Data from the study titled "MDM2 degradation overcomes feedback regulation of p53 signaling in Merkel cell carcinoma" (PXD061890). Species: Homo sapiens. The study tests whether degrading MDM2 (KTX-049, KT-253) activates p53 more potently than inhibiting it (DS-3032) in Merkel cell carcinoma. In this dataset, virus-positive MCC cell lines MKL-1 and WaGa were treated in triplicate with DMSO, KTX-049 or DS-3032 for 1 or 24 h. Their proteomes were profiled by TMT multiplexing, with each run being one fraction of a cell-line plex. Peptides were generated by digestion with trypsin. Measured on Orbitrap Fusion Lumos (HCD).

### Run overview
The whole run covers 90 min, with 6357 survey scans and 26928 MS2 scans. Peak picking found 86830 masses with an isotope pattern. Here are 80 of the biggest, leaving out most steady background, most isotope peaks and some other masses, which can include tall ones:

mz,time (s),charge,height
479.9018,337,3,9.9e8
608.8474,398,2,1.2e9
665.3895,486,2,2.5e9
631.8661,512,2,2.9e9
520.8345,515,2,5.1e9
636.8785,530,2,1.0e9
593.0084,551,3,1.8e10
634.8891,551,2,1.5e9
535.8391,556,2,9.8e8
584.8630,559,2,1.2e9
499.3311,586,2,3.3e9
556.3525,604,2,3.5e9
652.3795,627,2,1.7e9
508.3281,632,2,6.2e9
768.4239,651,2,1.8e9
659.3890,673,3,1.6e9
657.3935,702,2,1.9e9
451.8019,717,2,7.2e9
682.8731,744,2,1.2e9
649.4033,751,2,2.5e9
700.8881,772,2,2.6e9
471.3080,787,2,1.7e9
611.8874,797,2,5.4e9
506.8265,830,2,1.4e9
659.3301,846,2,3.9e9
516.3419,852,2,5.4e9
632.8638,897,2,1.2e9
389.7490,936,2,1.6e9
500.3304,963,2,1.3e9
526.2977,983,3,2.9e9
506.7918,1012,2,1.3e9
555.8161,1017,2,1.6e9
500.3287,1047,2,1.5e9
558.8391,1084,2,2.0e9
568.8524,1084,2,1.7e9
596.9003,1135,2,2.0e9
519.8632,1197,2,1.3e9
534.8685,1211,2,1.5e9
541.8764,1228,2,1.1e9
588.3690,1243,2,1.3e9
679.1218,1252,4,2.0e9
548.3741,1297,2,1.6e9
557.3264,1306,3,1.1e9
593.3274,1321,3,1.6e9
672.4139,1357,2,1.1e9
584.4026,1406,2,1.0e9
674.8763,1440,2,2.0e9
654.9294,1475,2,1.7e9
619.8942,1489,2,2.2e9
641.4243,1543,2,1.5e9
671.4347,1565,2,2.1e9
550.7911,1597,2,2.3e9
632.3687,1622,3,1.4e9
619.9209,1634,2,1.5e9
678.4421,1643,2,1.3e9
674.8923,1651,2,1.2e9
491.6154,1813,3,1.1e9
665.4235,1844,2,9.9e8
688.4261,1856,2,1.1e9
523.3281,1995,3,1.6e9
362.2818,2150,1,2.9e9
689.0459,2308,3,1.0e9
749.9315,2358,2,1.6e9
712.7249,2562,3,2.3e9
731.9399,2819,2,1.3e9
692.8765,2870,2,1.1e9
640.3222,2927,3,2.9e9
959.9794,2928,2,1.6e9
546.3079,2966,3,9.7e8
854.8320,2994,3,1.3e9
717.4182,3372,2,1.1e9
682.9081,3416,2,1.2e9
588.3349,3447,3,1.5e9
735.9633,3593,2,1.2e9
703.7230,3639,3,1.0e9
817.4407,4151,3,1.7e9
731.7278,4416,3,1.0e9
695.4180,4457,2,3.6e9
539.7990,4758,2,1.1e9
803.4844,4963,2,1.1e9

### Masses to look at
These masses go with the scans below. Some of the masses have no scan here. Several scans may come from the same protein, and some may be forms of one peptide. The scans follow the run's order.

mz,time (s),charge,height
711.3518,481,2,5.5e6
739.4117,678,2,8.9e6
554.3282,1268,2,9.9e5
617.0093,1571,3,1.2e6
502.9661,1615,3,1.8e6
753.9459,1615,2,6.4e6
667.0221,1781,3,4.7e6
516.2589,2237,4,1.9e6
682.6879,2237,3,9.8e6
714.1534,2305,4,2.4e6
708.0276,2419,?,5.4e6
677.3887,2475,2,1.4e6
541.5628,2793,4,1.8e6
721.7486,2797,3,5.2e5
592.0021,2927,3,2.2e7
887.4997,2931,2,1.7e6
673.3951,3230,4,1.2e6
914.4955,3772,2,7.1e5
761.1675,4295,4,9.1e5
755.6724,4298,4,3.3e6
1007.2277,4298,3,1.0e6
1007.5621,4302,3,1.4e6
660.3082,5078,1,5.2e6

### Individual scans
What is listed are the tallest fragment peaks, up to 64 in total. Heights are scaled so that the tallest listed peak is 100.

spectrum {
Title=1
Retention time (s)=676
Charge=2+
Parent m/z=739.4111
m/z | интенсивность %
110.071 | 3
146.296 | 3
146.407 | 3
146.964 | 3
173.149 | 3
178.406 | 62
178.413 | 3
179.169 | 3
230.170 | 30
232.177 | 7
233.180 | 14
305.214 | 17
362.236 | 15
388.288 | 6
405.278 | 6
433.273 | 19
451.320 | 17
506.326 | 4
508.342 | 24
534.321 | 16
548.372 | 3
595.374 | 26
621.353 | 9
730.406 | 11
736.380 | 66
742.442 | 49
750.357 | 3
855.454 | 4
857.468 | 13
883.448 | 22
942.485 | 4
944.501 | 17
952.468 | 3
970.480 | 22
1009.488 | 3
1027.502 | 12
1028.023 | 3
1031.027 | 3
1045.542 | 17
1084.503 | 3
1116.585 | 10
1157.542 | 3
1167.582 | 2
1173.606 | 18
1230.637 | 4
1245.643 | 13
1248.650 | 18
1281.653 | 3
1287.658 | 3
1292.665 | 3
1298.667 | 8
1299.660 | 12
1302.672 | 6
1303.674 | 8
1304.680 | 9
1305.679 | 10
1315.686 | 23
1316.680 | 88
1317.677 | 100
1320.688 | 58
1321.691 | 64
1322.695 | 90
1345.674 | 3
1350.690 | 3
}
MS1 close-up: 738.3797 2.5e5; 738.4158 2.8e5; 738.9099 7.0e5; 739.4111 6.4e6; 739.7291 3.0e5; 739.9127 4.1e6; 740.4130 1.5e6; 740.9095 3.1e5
Candidate: [+304.2071]-GATSDFSGK[+304.2071]
Assignment confidence: secure
Peak identities: cleaved tag 305.214, b1 362.236, a2 405.278, b2 433.273, y1 451.320, a3 506.326, y2 508.342, b3 534.321, y3 595.374, b4 621.353, parent-H2O++ 730.406, b5 736.380, y4 742.442, a6 855.454, y5 857.468, b6 883.448, a7 942.485, y6 944.501, b7-H2O 952.468, b7 970.480, b8-H2O 1009.488, b8 1027.502, y7 1045.542, y8 1116.585

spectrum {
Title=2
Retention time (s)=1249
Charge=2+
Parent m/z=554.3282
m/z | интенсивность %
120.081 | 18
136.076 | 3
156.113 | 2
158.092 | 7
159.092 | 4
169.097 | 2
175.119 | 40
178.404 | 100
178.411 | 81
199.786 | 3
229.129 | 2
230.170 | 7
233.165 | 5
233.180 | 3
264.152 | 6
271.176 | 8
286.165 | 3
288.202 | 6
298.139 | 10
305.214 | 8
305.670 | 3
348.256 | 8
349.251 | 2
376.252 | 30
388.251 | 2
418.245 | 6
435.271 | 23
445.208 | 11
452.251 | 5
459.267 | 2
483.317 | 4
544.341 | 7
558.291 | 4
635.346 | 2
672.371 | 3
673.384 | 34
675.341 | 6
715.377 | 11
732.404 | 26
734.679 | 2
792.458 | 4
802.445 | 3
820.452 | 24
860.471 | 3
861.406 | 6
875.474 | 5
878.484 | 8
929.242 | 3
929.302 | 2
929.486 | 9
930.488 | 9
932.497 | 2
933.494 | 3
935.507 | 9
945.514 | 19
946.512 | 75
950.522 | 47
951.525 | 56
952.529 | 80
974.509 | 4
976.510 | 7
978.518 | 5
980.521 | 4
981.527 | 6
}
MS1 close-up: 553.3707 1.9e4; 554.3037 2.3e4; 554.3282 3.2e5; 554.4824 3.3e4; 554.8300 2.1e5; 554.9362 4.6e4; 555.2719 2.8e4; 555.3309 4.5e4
Candidate: [+304.2071]-APAEFIR
Assignment confidence: secure
Peak identities: imm(F) 120.081, y1-NH3 158.092, y1 175.119, y2-NH3 271.176, y2 288.202, internal PAE 298.139, cleaved tag 305.214, a1 348.256, b1 376.252, y3-NH3 418.245, y3 435.271, internal PAEF 445.208, b3 544.341, internal PAEFI 558.291, y5 635.346, b4 673.384, y6-NH3 715.377, y6 732.404, a5 792.458, b5-H2O 802.445, b5 820.452

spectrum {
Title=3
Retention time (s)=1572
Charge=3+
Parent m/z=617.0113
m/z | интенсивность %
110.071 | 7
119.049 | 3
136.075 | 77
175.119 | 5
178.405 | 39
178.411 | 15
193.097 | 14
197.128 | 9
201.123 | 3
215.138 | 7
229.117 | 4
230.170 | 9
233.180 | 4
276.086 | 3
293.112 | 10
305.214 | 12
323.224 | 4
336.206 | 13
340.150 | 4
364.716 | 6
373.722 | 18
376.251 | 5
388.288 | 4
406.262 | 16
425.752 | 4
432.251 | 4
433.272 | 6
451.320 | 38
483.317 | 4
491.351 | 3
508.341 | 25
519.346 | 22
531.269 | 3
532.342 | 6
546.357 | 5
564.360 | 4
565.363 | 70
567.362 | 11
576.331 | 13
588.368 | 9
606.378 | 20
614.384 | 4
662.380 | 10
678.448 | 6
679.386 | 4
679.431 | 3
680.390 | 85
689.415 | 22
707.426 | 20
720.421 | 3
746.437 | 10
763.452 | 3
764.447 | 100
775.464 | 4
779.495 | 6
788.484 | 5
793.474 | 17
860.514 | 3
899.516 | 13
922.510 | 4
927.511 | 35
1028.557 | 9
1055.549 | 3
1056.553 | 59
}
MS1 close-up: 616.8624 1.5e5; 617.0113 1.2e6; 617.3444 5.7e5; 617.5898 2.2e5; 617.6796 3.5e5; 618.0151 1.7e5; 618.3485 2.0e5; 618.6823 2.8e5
Candidate: [+304.2071]-TLSTGYEIDGGK[+304.2071]
Assignment confidence: secure
Peak identities: imm(Y) 136.075, internal LS 201.123, internal ID 229.117, internal YE 293.112, cleaved tag 305.214, b1 406.262, y1 451.320, a2 491.351, y2 508.341, b2 519.346, y3 565.363, b3-H2O 588.368, b3 606.378, y4-H2O 662.380, a4 679.431, y4 680.390, b4-H2O 689.415, b4 707.426, b5-H2O 746.437, b5 764.447, y5-H2O 775.464, y5 793.474, a6 899.516, y6 922.510, b6 927.511, a7 1028.557, b7 1056.553

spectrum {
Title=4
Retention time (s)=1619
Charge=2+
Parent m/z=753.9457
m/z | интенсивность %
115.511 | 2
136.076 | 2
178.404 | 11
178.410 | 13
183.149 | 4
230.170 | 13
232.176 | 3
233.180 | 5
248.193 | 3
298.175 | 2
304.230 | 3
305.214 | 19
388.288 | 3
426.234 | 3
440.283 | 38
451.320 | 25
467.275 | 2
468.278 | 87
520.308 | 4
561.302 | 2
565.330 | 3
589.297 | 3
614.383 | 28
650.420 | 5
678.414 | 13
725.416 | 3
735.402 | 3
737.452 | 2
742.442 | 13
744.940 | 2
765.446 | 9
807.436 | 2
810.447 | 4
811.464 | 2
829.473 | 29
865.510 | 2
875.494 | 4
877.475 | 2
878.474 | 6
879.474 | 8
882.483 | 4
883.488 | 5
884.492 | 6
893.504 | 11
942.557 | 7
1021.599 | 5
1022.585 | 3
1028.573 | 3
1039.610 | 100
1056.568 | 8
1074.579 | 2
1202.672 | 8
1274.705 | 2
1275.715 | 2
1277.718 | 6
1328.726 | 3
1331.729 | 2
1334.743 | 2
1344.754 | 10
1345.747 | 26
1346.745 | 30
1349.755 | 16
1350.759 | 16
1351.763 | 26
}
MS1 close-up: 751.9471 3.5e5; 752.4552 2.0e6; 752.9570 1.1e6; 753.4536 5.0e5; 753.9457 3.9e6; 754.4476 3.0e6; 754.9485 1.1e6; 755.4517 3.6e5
Candidate: [+304.2071]-YPLSQYK[+304.2071]
Assignment confidence: secure
Peak identities: imm(Y) 136.076, internal PLS 298.175, cleaved tag 305.214, internal PLSQ 426.234, a1 440.283, y1 451.320, b1 468.278, y6++ 520.308, b2 565.330, internal PLSQY 589.297, y2 614.383, a3 650.420, b3 678.414, y3-NH3 725.416, a4 737.452, y3 742.442, parent-H2O++ 744.940, b4 765.446, y4-H2O 811.464, y4 829.473, a5 865.510, b5-H2O 875.494, b5 893.504, y5 942.557, y6-H2O 1021.599, y6-NH3 1022.585, a6 1028.573, y6 1039.610, b6 1056.568

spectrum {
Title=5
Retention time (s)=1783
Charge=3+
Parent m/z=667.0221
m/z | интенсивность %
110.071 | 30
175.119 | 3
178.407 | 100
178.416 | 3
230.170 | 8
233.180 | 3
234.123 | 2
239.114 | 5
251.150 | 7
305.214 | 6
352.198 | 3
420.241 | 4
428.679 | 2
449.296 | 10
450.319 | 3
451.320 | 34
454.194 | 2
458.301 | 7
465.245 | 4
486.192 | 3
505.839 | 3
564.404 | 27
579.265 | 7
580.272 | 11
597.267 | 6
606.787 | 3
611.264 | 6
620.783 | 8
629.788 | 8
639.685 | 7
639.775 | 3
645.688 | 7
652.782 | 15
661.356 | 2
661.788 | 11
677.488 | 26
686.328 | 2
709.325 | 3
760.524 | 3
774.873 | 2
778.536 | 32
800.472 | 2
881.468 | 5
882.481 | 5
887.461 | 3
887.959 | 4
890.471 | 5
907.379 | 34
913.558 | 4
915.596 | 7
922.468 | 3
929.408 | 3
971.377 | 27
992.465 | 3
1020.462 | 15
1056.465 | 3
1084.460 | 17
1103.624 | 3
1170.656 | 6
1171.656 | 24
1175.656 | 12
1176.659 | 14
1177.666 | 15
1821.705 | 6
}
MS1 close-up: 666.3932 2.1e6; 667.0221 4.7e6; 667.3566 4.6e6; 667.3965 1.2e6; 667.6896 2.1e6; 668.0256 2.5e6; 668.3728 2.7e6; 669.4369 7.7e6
Candidate: [+304.2071]-C[+57.0215]DM[+15.9949]EDIHTLLK[+304.2071]
Assignment confidence: secure
Peak identities: imm(H) 110.071, internal HT 239.114, internal IH 251.150, cleaved tag 305.214, internal IHT 352.198, y5-H2O++ 449.296, y1 451.320, y5++ 458.301, b1 465.245, y6-H2O++ 505.839, y2 564.404, b2 580.272, b7++ 611.264, parent-CH4SO+++ 645.688, b8-H2O++ 652.782, b8++ 661.788, y3 677.488, b9-H2O++ 709.325, y4-H2O 760.524, b10++ 774.873, y4 778.536, b5-CH4SO 907.379, y5 915.596, b5 971.377, b6-CH4SO 1020.462, a6 1056.465, b6 1084.460

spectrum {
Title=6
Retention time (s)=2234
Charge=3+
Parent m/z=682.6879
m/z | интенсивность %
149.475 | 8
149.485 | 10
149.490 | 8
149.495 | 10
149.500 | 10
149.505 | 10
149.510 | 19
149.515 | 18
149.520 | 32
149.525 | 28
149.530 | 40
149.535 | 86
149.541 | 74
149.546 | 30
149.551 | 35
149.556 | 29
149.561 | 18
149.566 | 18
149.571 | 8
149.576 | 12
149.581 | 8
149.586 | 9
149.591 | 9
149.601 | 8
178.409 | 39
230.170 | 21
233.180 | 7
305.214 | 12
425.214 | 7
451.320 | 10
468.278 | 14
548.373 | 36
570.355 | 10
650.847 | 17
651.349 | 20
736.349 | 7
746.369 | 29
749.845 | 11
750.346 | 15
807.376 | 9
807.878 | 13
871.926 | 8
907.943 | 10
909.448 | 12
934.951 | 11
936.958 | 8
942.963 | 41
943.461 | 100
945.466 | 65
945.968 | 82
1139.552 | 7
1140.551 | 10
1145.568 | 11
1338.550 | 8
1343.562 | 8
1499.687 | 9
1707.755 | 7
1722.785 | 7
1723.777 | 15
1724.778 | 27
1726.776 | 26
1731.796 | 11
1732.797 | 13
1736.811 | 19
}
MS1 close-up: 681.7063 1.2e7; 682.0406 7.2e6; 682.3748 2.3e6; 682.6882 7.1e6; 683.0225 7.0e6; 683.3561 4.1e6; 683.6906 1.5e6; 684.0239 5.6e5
Candidate: no peptide assigned

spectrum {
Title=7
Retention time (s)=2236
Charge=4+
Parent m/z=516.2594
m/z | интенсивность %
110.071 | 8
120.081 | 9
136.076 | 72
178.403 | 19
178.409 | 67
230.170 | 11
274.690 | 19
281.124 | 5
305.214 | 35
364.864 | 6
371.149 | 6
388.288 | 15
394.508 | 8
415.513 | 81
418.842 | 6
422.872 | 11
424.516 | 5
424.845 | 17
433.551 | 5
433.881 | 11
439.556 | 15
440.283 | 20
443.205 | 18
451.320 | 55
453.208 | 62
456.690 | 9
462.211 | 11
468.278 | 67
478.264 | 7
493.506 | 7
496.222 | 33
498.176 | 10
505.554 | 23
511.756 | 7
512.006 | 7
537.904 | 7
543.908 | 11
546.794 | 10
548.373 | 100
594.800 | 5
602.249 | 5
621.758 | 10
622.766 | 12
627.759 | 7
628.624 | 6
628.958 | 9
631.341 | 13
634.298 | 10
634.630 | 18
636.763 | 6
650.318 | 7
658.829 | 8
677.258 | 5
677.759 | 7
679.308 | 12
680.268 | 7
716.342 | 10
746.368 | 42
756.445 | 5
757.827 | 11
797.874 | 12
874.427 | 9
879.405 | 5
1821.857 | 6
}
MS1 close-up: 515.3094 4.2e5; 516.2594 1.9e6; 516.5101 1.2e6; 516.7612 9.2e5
Candidate: [+304.2071]-YYDQIC[+57.0215]SIEPK[+304.2071] and a calcium ion in place of two protons (+37.947 Da), position not fixed by the fragments
Assignment confidence: probable
Peak identities: imm(Y) 136.076, y2++ 274.690, cleaved tag 305.214, a1 440.283, y1 451.320, b1 468.278, parent-H2O++++ 511.756, parent-NH3++++ 512.006, y2 548.373, y7++ 594.800, b2 631.341, y8-NH3++ 650.318, y8++ 658.829, y9++ 716.342, b3 746.368, y10++ 797.874, b4 874.427

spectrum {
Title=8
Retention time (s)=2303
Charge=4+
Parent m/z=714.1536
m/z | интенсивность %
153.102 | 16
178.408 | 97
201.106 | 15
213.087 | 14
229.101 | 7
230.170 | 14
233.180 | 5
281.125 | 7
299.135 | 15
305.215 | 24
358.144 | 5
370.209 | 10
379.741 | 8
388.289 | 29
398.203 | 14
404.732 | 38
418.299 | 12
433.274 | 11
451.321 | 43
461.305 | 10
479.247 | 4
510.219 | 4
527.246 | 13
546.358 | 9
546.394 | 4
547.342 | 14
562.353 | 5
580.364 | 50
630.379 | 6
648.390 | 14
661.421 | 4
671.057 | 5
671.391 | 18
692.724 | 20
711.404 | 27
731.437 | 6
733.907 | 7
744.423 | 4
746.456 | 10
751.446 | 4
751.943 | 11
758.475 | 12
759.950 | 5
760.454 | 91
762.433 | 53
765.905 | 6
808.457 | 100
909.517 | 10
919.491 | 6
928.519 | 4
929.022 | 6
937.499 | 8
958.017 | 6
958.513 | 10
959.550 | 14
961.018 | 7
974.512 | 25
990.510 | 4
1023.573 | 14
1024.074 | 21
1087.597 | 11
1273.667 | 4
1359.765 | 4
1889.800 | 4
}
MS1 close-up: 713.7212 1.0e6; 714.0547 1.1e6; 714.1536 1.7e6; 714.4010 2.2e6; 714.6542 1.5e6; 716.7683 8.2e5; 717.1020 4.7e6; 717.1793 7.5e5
Candidate: [+304.2071]-LETNPDIK[+304.2071]PSNVEPMEK[+304.2071]
Assignment confidence: secure
Peak identities: internal PM-CO 201.106, internal PD 213.087, internal PM 229.101, internal PSN-H2O 281.125, internal PSN 299.135, cleaved tag 305.215, internal EPM 358.144, internal PSNV 398.203, y4++ 404.732, b1 418.299, y1 451.321, internal PSNVE 527.246, internal IK[+304.2071] 546.394, b2 547.342, y2-H2O 562.353, y2 580.364, b3-H2O 630.379, b3 648.390, internal DIK[+304.2071] 661.421, y3 711.404, internal K[+304.2071]PSN 731.437, b4-H2O 744.423, b8-H2O++ 751.446, b8-NH3++ 751.943, internal PDIK[+304.2071] 758.475, b8++ 760.454, b4 762.433, y4 808.457, b11++ 909.517, y5-H2O 919.491, y5 937.499, b6 974.512, b13++ 1023.573, b13++ iso1 1024.074, b7 1087.597

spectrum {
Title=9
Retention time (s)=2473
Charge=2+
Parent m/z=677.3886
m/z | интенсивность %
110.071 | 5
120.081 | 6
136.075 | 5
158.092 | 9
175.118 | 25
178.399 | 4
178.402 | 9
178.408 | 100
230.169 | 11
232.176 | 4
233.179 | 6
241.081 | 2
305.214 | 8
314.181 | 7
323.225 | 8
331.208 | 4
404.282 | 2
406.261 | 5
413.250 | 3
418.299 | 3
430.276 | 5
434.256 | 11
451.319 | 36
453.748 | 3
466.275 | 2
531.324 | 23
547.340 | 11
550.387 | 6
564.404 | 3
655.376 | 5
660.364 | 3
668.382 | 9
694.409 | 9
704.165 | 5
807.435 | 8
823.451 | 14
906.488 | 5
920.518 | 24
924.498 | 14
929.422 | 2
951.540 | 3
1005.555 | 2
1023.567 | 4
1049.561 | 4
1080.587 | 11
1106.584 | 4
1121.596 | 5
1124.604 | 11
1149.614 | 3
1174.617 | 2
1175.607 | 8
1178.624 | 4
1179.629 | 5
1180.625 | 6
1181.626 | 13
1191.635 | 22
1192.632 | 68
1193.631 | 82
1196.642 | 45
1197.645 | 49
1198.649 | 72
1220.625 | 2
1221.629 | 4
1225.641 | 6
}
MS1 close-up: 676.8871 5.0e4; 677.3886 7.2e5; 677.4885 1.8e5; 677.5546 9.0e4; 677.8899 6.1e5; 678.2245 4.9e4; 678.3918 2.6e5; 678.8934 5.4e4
Candidate: [+304.2071]-ELFETVGVR
Assignment confidence: secure
Peak identities: imm(F) 120.081, y1-NH3 158.092, y1 175.118, cleaved tag 305.214, y3-NH3 314.181, y3 331.208, a1 406.261, y4-NH3 413.250, y4 430.276, b1 434.256, y5 531.324, b2 547.340, y6 660.364, parent-H2O++ 668.382, b3 694.409, y7 807.435, b4 823.451, b5-H2O 906.488, y8 920.518, b5 924.498, b6-H2O 1005.555, b6 1023.567, b7 1080.587

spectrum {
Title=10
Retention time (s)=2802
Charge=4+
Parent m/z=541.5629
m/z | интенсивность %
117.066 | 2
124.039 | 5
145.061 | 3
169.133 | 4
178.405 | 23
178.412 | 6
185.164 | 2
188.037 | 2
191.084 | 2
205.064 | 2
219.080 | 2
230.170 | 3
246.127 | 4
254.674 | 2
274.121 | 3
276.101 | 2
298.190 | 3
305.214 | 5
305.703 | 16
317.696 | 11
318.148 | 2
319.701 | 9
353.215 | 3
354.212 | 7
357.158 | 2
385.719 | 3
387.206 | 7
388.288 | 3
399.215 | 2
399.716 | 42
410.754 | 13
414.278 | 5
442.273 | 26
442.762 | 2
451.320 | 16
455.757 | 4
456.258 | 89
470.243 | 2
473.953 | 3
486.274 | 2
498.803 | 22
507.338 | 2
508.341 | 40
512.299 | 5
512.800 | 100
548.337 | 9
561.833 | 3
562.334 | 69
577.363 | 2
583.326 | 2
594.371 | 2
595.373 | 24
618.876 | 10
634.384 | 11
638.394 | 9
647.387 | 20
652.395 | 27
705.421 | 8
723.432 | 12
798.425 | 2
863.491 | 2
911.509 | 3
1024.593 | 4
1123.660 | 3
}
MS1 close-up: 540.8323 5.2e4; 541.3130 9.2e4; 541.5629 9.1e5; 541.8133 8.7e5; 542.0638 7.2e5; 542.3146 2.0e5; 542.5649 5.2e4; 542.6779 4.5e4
Candidate: [+304.2071]-HPVC[+57.0215]LLVLGM[+15.9949]AGSGK[+304.2071]
Assignment confidence: secure
Peak identities: internal GS-CO 117.066, internal GS 145.061, internal M[+15.9949]A-CO 191.084, internal GM[+15.9949] 205.064, internal M[+15.9949]A 219.080, internal C[+57.0215]L-CO 246.127, y2++ 254.674, internal C[+57.0215]L 274.121, internal GM[+15.9949]A 276.101, y3++ 298.190, cleaved tag 305.214, y4-H2O++ 317.696, internal LGM[+15.9949] 318.148, b3++ 319.701, y5-H2O++ 353.215, internal PVC[+57.0215] 357.158, internal C[+57.0215]LL 387.206, b4++ 399.716, a1 414.278, b1 442.273, y1 451.320, b5++ 456.258, internal PVC[+57.0215]L 470.243, internal VC[+57.0215]LL 486.274, y2 508.341, b6++ 512.800, b7++ 562.334, y3-H2O 577.363, internal PVC[+57.0215]LL 583.326, y3 595.373, b8++ 618.876, y4-H2O 634.384, b3 638.394, b9++ 647.387, y4 652.395, y5-H2O 705.421, y5 723.432, b4 798.425, y7-CH4SO 863.491, b5 911.509, b6 1024.593, b7 1123.660

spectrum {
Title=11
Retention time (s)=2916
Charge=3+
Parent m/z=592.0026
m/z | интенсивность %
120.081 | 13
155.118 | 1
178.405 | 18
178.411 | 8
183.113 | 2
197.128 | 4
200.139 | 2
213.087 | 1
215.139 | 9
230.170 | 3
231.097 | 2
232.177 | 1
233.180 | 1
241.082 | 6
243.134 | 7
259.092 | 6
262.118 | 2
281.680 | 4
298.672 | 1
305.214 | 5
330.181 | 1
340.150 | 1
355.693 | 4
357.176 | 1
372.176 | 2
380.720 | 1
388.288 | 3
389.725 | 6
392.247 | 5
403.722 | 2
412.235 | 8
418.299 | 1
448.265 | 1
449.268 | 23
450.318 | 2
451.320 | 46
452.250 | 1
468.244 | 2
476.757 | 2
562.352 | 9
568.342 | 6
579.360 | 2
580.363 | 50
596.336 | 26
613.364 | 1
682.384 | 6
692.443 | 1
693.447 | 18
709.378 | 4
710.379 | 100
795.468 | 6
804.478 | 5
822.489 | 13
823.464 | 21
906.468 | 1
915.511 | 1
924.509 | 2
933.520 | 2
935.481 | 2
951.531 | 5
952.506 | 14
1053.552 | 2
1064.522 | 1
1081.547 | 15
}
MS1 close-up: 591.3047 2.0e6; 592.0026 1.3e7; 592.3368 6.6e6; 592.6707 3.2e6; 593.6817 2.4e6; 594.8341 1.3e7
Candidate: [+304.2071]-SGFNLEELEK[+304.2071]
Assignment confidence: secure
Peak identities: imm(F) 120.081, internal LE-CO 215.139, internal EE-CO 231.097, internal EE-H2O 241.082, internal LE 243.134, internal EE 259.092, internal FN 262.118, y2-H2O++ 281.680, cleaved tag 305.214, internal NLE 357.176, internal LEE 372.176, b1 392.247, b2 449.268, y1 451.320, y2-H2O 562.352, a3 568.342, y2 580.363, b3 596.336, a4 682.384, y3 693.447, b4 710.379, a5 795.468, y4-H2O 804.478, y4 822.489, b5 823.464, a6 924.509, y5-H2O 933.520, b6-NH3 935.481, y5 951.531, b6 952.506, a7 1053.552, b7-NH3 1064.522, b7 1081.547

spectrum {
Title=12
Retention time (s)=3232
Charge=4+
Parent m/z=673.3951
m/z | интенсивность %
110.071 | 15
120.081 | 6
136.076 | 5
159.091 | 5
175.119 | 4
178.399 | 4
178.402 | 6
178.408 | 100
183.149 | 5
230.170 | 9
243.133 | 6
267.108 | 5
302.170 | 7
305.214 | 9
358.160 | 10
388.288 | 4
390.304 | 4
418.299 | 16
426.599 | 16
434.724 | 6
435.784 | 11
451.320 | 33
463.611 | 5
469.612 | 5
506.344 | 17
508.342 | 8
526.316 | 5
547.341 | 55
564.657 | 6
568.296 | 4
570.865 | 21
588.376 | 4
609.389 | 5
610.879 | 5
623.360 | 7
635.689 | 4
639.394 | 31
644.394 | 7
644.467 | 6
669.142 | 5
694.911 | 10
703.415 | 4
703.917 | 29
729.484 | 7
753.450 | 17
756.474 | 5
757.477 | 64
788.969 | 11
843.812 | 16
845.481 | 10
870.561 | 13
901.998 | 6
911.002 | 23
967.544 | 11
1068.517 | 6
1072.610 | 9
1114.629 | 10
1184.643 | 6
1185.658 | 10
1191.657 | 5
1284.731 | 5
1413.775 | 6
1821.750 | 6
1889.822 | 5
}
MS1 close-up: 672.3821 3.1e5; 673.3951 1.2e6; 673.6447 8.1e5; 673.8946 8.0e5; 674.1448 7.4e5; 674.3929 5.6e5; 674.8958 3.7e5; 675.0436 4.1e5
Candidate: [+304.2071]-LEPIIEDAVEHEQK[+304.2071]K[+304.2071]
Assignment confidence: secure
Peak identities: imm(H) 110.071, internal IE 243.133, internal EH 267.108, cleaved tag 305.214, internal IED 358.160, a1 390.304, b1 418.299, y5+++ 426.599, y1 451.320, y6+++ 469.612, y3++ 506.344, y8+++ 526.316, b2 547.341, y9+++ 564.657, internal PIIED 568.296, y4++ 570.865, y5++ 639.394, b3 644.394, parent-NH3++++ 669.142, y6-H2O++ 694.911, y6++ 703.917, a4 729.484, y7++ 753.450, b4 757.477, y8++ 788.969, b5 870.561, y10-H2O++ 901.998, y10++ 911.002, y11++ 967.544, y13++ 1072.610, b7 1114.629, b8 1185.658, b9 1284.731, b10 1413.775

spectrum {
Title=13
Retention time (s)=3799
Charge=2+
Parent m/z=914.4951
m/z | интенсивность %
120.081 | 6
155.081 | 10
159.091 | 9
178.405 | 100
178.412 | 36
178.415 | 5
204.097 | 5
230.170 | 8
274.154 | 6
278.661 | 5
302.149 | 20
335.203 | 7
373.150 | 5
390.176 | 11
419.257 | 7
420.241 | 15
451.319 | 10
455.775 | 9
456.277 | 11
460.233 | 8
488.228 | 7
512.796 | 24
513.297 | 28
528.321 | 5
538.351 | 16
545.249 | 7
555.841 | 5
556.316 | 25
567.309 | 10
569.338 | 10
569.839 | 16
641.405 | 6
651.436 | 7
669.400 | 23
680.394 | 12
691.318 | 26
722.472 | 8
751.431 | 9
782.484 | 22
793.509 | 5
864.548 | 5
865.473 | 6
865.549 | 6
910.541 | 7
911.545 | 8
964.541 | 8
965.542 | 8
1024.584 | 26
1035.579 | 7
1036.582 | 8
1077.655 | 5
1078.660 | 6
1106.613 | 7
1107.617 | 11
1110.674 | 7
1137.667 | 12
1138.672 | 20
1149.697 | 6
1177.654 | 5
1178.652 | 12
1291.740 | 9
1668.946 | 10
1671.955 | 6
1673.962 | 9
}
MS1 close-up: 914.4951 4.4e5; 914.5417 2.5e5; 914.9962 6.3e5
Candidate: [+304.2071]-NHLIQNIPGFWGQ
Assignment confidence: secure
Peak identities: imm(F) 120.081, imm(W) 159.091, y2 204.097, internal PGF 302.149, y3-NH3 373.150, y3 390.176, b1 419.257, internal PGFW 488.228, b6++ 512.796, b6++ iso1 513.297, a2 528.321, internal PGFWG 545.249, b2 556.316, b7++ 569.338, a3 641.405, b3 669.400, y6 691.318, b4 782.484, b5 910.541, b5 iso1 911.545, b6 1024.584, b7 1137.667, b9 1291.740

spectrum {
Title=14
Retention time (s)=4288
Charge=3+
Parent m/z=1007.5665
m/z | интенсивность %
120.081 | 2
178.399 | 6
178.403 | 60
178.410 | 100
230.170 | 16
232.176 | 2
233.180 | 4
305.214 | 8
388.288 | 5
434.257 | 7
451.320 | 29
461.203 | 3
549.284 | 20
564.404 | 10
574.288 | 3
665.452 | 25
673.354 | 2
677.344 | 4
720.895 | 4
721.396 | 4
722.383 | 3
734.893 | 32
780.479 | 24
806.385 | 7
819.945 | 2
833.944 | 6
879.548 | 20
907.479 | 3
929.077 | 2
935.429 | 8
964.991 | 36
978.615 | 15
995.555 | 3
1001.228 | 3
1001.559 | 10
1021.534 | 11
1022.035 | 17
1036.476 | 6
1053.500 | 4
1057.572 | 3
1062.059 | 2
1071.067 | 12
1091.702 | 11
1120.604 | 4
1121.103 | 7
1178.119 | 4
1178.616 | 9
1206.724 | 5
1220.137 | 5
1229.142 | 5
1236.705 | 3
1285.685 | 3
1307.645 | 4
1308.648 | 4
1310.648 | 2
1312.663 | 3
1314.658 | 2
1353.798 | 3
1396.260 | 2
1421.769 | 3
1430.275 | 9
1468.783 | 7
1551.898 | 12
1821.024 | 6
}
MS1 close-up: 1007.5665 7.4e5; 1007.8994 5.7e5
Candidate: [+304.2071]-EDQEETK[+304.2071]PTFDIVVDTLK[+304.2071] at M+1
Assignment confidence: secure
Peak identities: imm(F) 120.081, cleaved tag 305.214, b1 434.257, y1 451.320, internal PTFD 461.203, b2 549.284, y2 564.404, internal PTFDI 574.288, y3 665.452, internal PTFDIV 673.354, b3 677.344, b7++ 734.893, y4 780.479, b4 806.385, b9++ 833.944, y5 879.548, b10++ 907.479, b5 935.429, b11++ 964.991, y6 978.615, parent-H2O+++ 1001.228, parent-NH3+++ 1001.559, b12++ 1021.534, b12++ iso1 1022.035, b6 1036.476, b13-H2O++ 1062.059, b13++ 1071.067, y7 1091.702, b14++ 1120.604, b14++ iso1 1121.103, b15++ 1178.119, b15++ iso1 1178.616, y8 1206.724, b16-NH3++ 1220.137, y9 1353.798, b7 1468.783, y11 1551.898

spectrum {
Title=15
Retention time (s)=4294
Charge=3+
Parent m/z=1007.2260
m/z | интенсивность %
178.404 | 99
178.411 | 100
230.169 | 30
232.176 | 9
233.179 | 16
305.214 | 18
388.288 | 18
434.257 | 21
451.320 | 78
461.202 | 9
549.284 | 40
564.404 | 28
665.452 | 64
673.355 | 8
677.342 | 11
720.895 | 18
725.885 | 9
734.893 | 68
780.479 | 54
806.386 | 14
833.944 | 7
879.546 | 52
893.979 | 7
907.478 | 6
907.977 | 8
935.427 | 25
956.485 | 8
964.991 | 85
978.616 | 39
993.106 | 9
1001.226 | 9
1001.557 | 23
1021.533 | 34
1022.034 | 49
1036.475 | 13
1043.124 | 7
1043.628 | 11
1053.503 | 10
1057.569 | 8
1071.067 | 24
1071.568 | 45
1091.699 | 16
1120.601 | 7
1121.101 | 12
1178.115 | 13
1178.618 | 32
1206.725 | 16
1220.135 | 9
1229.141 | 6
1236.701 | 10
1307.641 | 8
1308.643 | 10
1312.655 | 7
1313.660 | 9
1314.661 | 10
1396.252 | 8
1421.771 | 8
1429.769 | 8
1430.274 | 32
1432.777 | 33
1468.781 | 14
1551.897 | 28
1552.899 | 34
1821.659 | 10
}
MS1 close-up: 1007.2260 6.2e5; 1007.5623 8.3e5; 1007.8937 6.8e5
Candidate: [+304.2071]-EDQEETK[+304.2071]PTFDIVVDTLK[+304.2071]
Assignment confidence: secure
Peak identities: cleaved tag 305.214, b1 434.257, y1 451.320, internal PTFD 461.202, b2 549.284, y2 564.404, y3 665.452, internal PTFDIV 673.355, b3 677.342, b7-H2O++ 725.885, b7++ 734.893, y4 780.479, b4 806.386, b9++ 833.944, y5 879.546, b10++ 907.478, b10++ iso1 907.977, b5 935.427, b11-NH3++ 956.485, b11++ 964.991, y6 978.616, parent-H2O+++ 1001.226, parent-NH3+++ 1001.557, b12++ 1021.533, b12++ iso1 1022.034, b6 1036.475, y13++ 1043.124, y13++ iso1 1043.628, b13++ 1071.067, b13++ iso1 1071.568, y7 1091.699, b14++ 1120.601, b14++ iso1 1121.101, b15++ 1178.115, b15++ iso1 1178.618, y8 1206.725, b16-NH3++ 1220.135, b7 1468.781, y11 1551.897, y11 iso1 1552.899

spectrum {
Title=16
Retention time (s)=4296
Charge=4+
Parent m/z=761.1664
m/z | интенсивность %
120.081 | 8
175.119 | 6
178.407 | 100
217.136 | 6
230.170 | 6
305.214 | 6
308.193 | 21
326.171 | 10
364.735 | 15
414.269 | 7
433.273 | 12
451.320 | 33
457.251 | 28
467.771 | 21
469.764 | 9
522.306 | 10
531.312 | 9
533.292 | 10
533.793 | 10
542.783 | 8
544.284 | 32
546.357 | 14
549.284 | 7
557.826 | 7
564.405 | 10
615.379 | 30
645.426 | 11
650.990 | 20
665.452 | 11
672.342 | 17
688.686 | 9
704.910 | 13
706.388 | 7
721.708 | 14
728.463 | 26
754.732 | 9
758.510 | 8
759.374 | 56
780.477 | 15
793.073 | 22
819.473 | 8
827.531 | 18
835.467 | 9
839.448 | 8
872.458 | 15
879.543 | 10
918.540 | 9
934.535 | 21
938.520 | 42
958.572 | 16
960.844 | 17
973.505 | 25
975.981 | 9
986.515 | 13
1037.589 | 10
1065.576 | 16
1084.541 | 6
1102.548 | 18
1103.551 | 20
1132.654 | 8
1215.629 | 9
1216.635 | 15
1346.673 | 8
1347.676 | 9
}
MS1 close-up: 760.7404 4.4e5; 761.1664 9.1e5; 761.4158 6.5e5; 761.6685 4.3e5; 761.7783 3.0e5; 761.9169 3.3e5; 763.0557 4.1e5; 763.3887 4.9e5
Candidate: [+304.2071]-EDQEETK[+304.2071]PTFDIVVDTLK[+304.2071] with a sodium ion in place of a proton (+21.982 Da) (unlocalised)
Assignment confidence: uncertain
Peak identities: imm(F) 120.081, cleaved tag 305.214, y1 451.320, y7++ 546.357, b2 549.284, y2 564.405, y3 665.452, y4 780.477, y5 879.543, b11++ 975.981

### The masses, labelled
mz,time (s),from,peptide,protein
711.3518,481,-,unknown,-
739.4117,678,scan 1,[+304.2071]-GATSDFSGK[+304.2071],SACS
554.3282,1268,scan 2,[+304.2071]-APAEFIR,SACS
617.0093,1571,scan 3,[+304.2071]-TLSTGYEIDGGK[+304.2071],DMXL1
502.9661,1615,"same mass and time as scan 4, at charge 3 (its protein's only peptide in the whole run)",[+304.2071]-YPLSQYK[+304.2071],PIK3CA (rests on one peptide)
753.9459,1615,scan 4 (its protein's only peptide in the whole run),[+304.2071]-YPLSQYK[+304.2071],PIK3CA (rests on one peptide)
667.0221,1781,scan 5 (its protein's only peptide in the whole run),[+304.2071]-C[+57.0215]DM[+15.9949]EDIHTLLK[+304.2071],TBC1D4 (rests on one peptide)
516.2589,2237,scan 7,[+304.2071]-YYDQIC[+57.0215]SIEPK[+304.2071] + a calcium ion in place of two protons (+37.947 Da) (site open),PDCD6IP
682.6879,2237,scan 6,unknown,-
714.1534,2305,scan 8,[+304.2071]-LETNPDIK[+304.2071]PSNVEPMEK[+304.2071],GNL3
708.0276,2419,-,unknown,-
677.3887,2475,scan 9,[+304.2071]-ELFETVGVR,SACS
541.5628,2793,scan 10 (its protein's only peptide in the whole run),[+304.2071]-HPVC[+57.0215]LLVLGM[+15.9949]AGSGK[+304.2071],GPN1 (rests on one peptide)
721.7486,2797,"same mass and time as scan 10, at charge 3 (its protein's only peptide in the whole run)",[+304.2071]-HPVC[+57.0215]LLVLGM[+15.9949]AGSGK[+304.2071],GPN1 (rests on one peptide)
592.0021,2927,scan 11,[+304.2071]-SGFNLEELEK[+304.2071],GNL3
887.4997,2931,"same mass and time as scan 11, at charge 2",[+304.2071]-SGFNLEELEK[+304.2071],GNL3
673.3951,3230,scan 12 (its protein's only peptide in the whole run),[+304.2071]-LEPIIEDAVEHEQK[+304.2071]K[+304.2071],UBP1 (rests on one peptide)
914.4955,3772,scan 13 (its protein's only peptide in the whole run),[+304.2071]-NHLIQNIPGFWGQ,TSPYL5 (rests on one peptide)
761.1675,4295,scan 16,[+304.2071]-EDQEETK[+304.2071]PTFDIVVDTLK[+304.2071] + a sodium ion in place of a proton (+21.982 Da) (site open) (only a guess),"SACS, if the peptide is right"
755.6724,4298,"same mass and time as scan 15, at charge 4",[+304.2071]-EDQEETK[+304.2071]PTFDIVVDTLK[+304.2071],SACS
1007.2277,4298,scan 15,[+304.2071]-EDQEETK[+304.2071]PTFDIVVDTLK[+304.2071],SACS
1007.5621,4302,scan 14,[+304.2071]-EDQEETK[+304.2071]PTFDIVVDTLK[+304.2071] at M+1,SACS
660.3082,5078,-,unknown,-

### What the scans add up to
- Scans 1, 2, 9, 14 and 15: 4 peptides of Sacsin (SACS, Q9NZJ4). These scans cover residues 435-443, 2384-2392, 3259-3276 and 3659-3665 of its 4579 residues. Scan 16 may belong here too.
- Scans 8 and 11: 2 peptides of Guanine nucleotide-binding protein-like 3 (GNL3, Q9BVP2). These scans cover residues 92-108 and 425-434 of its 549 residues.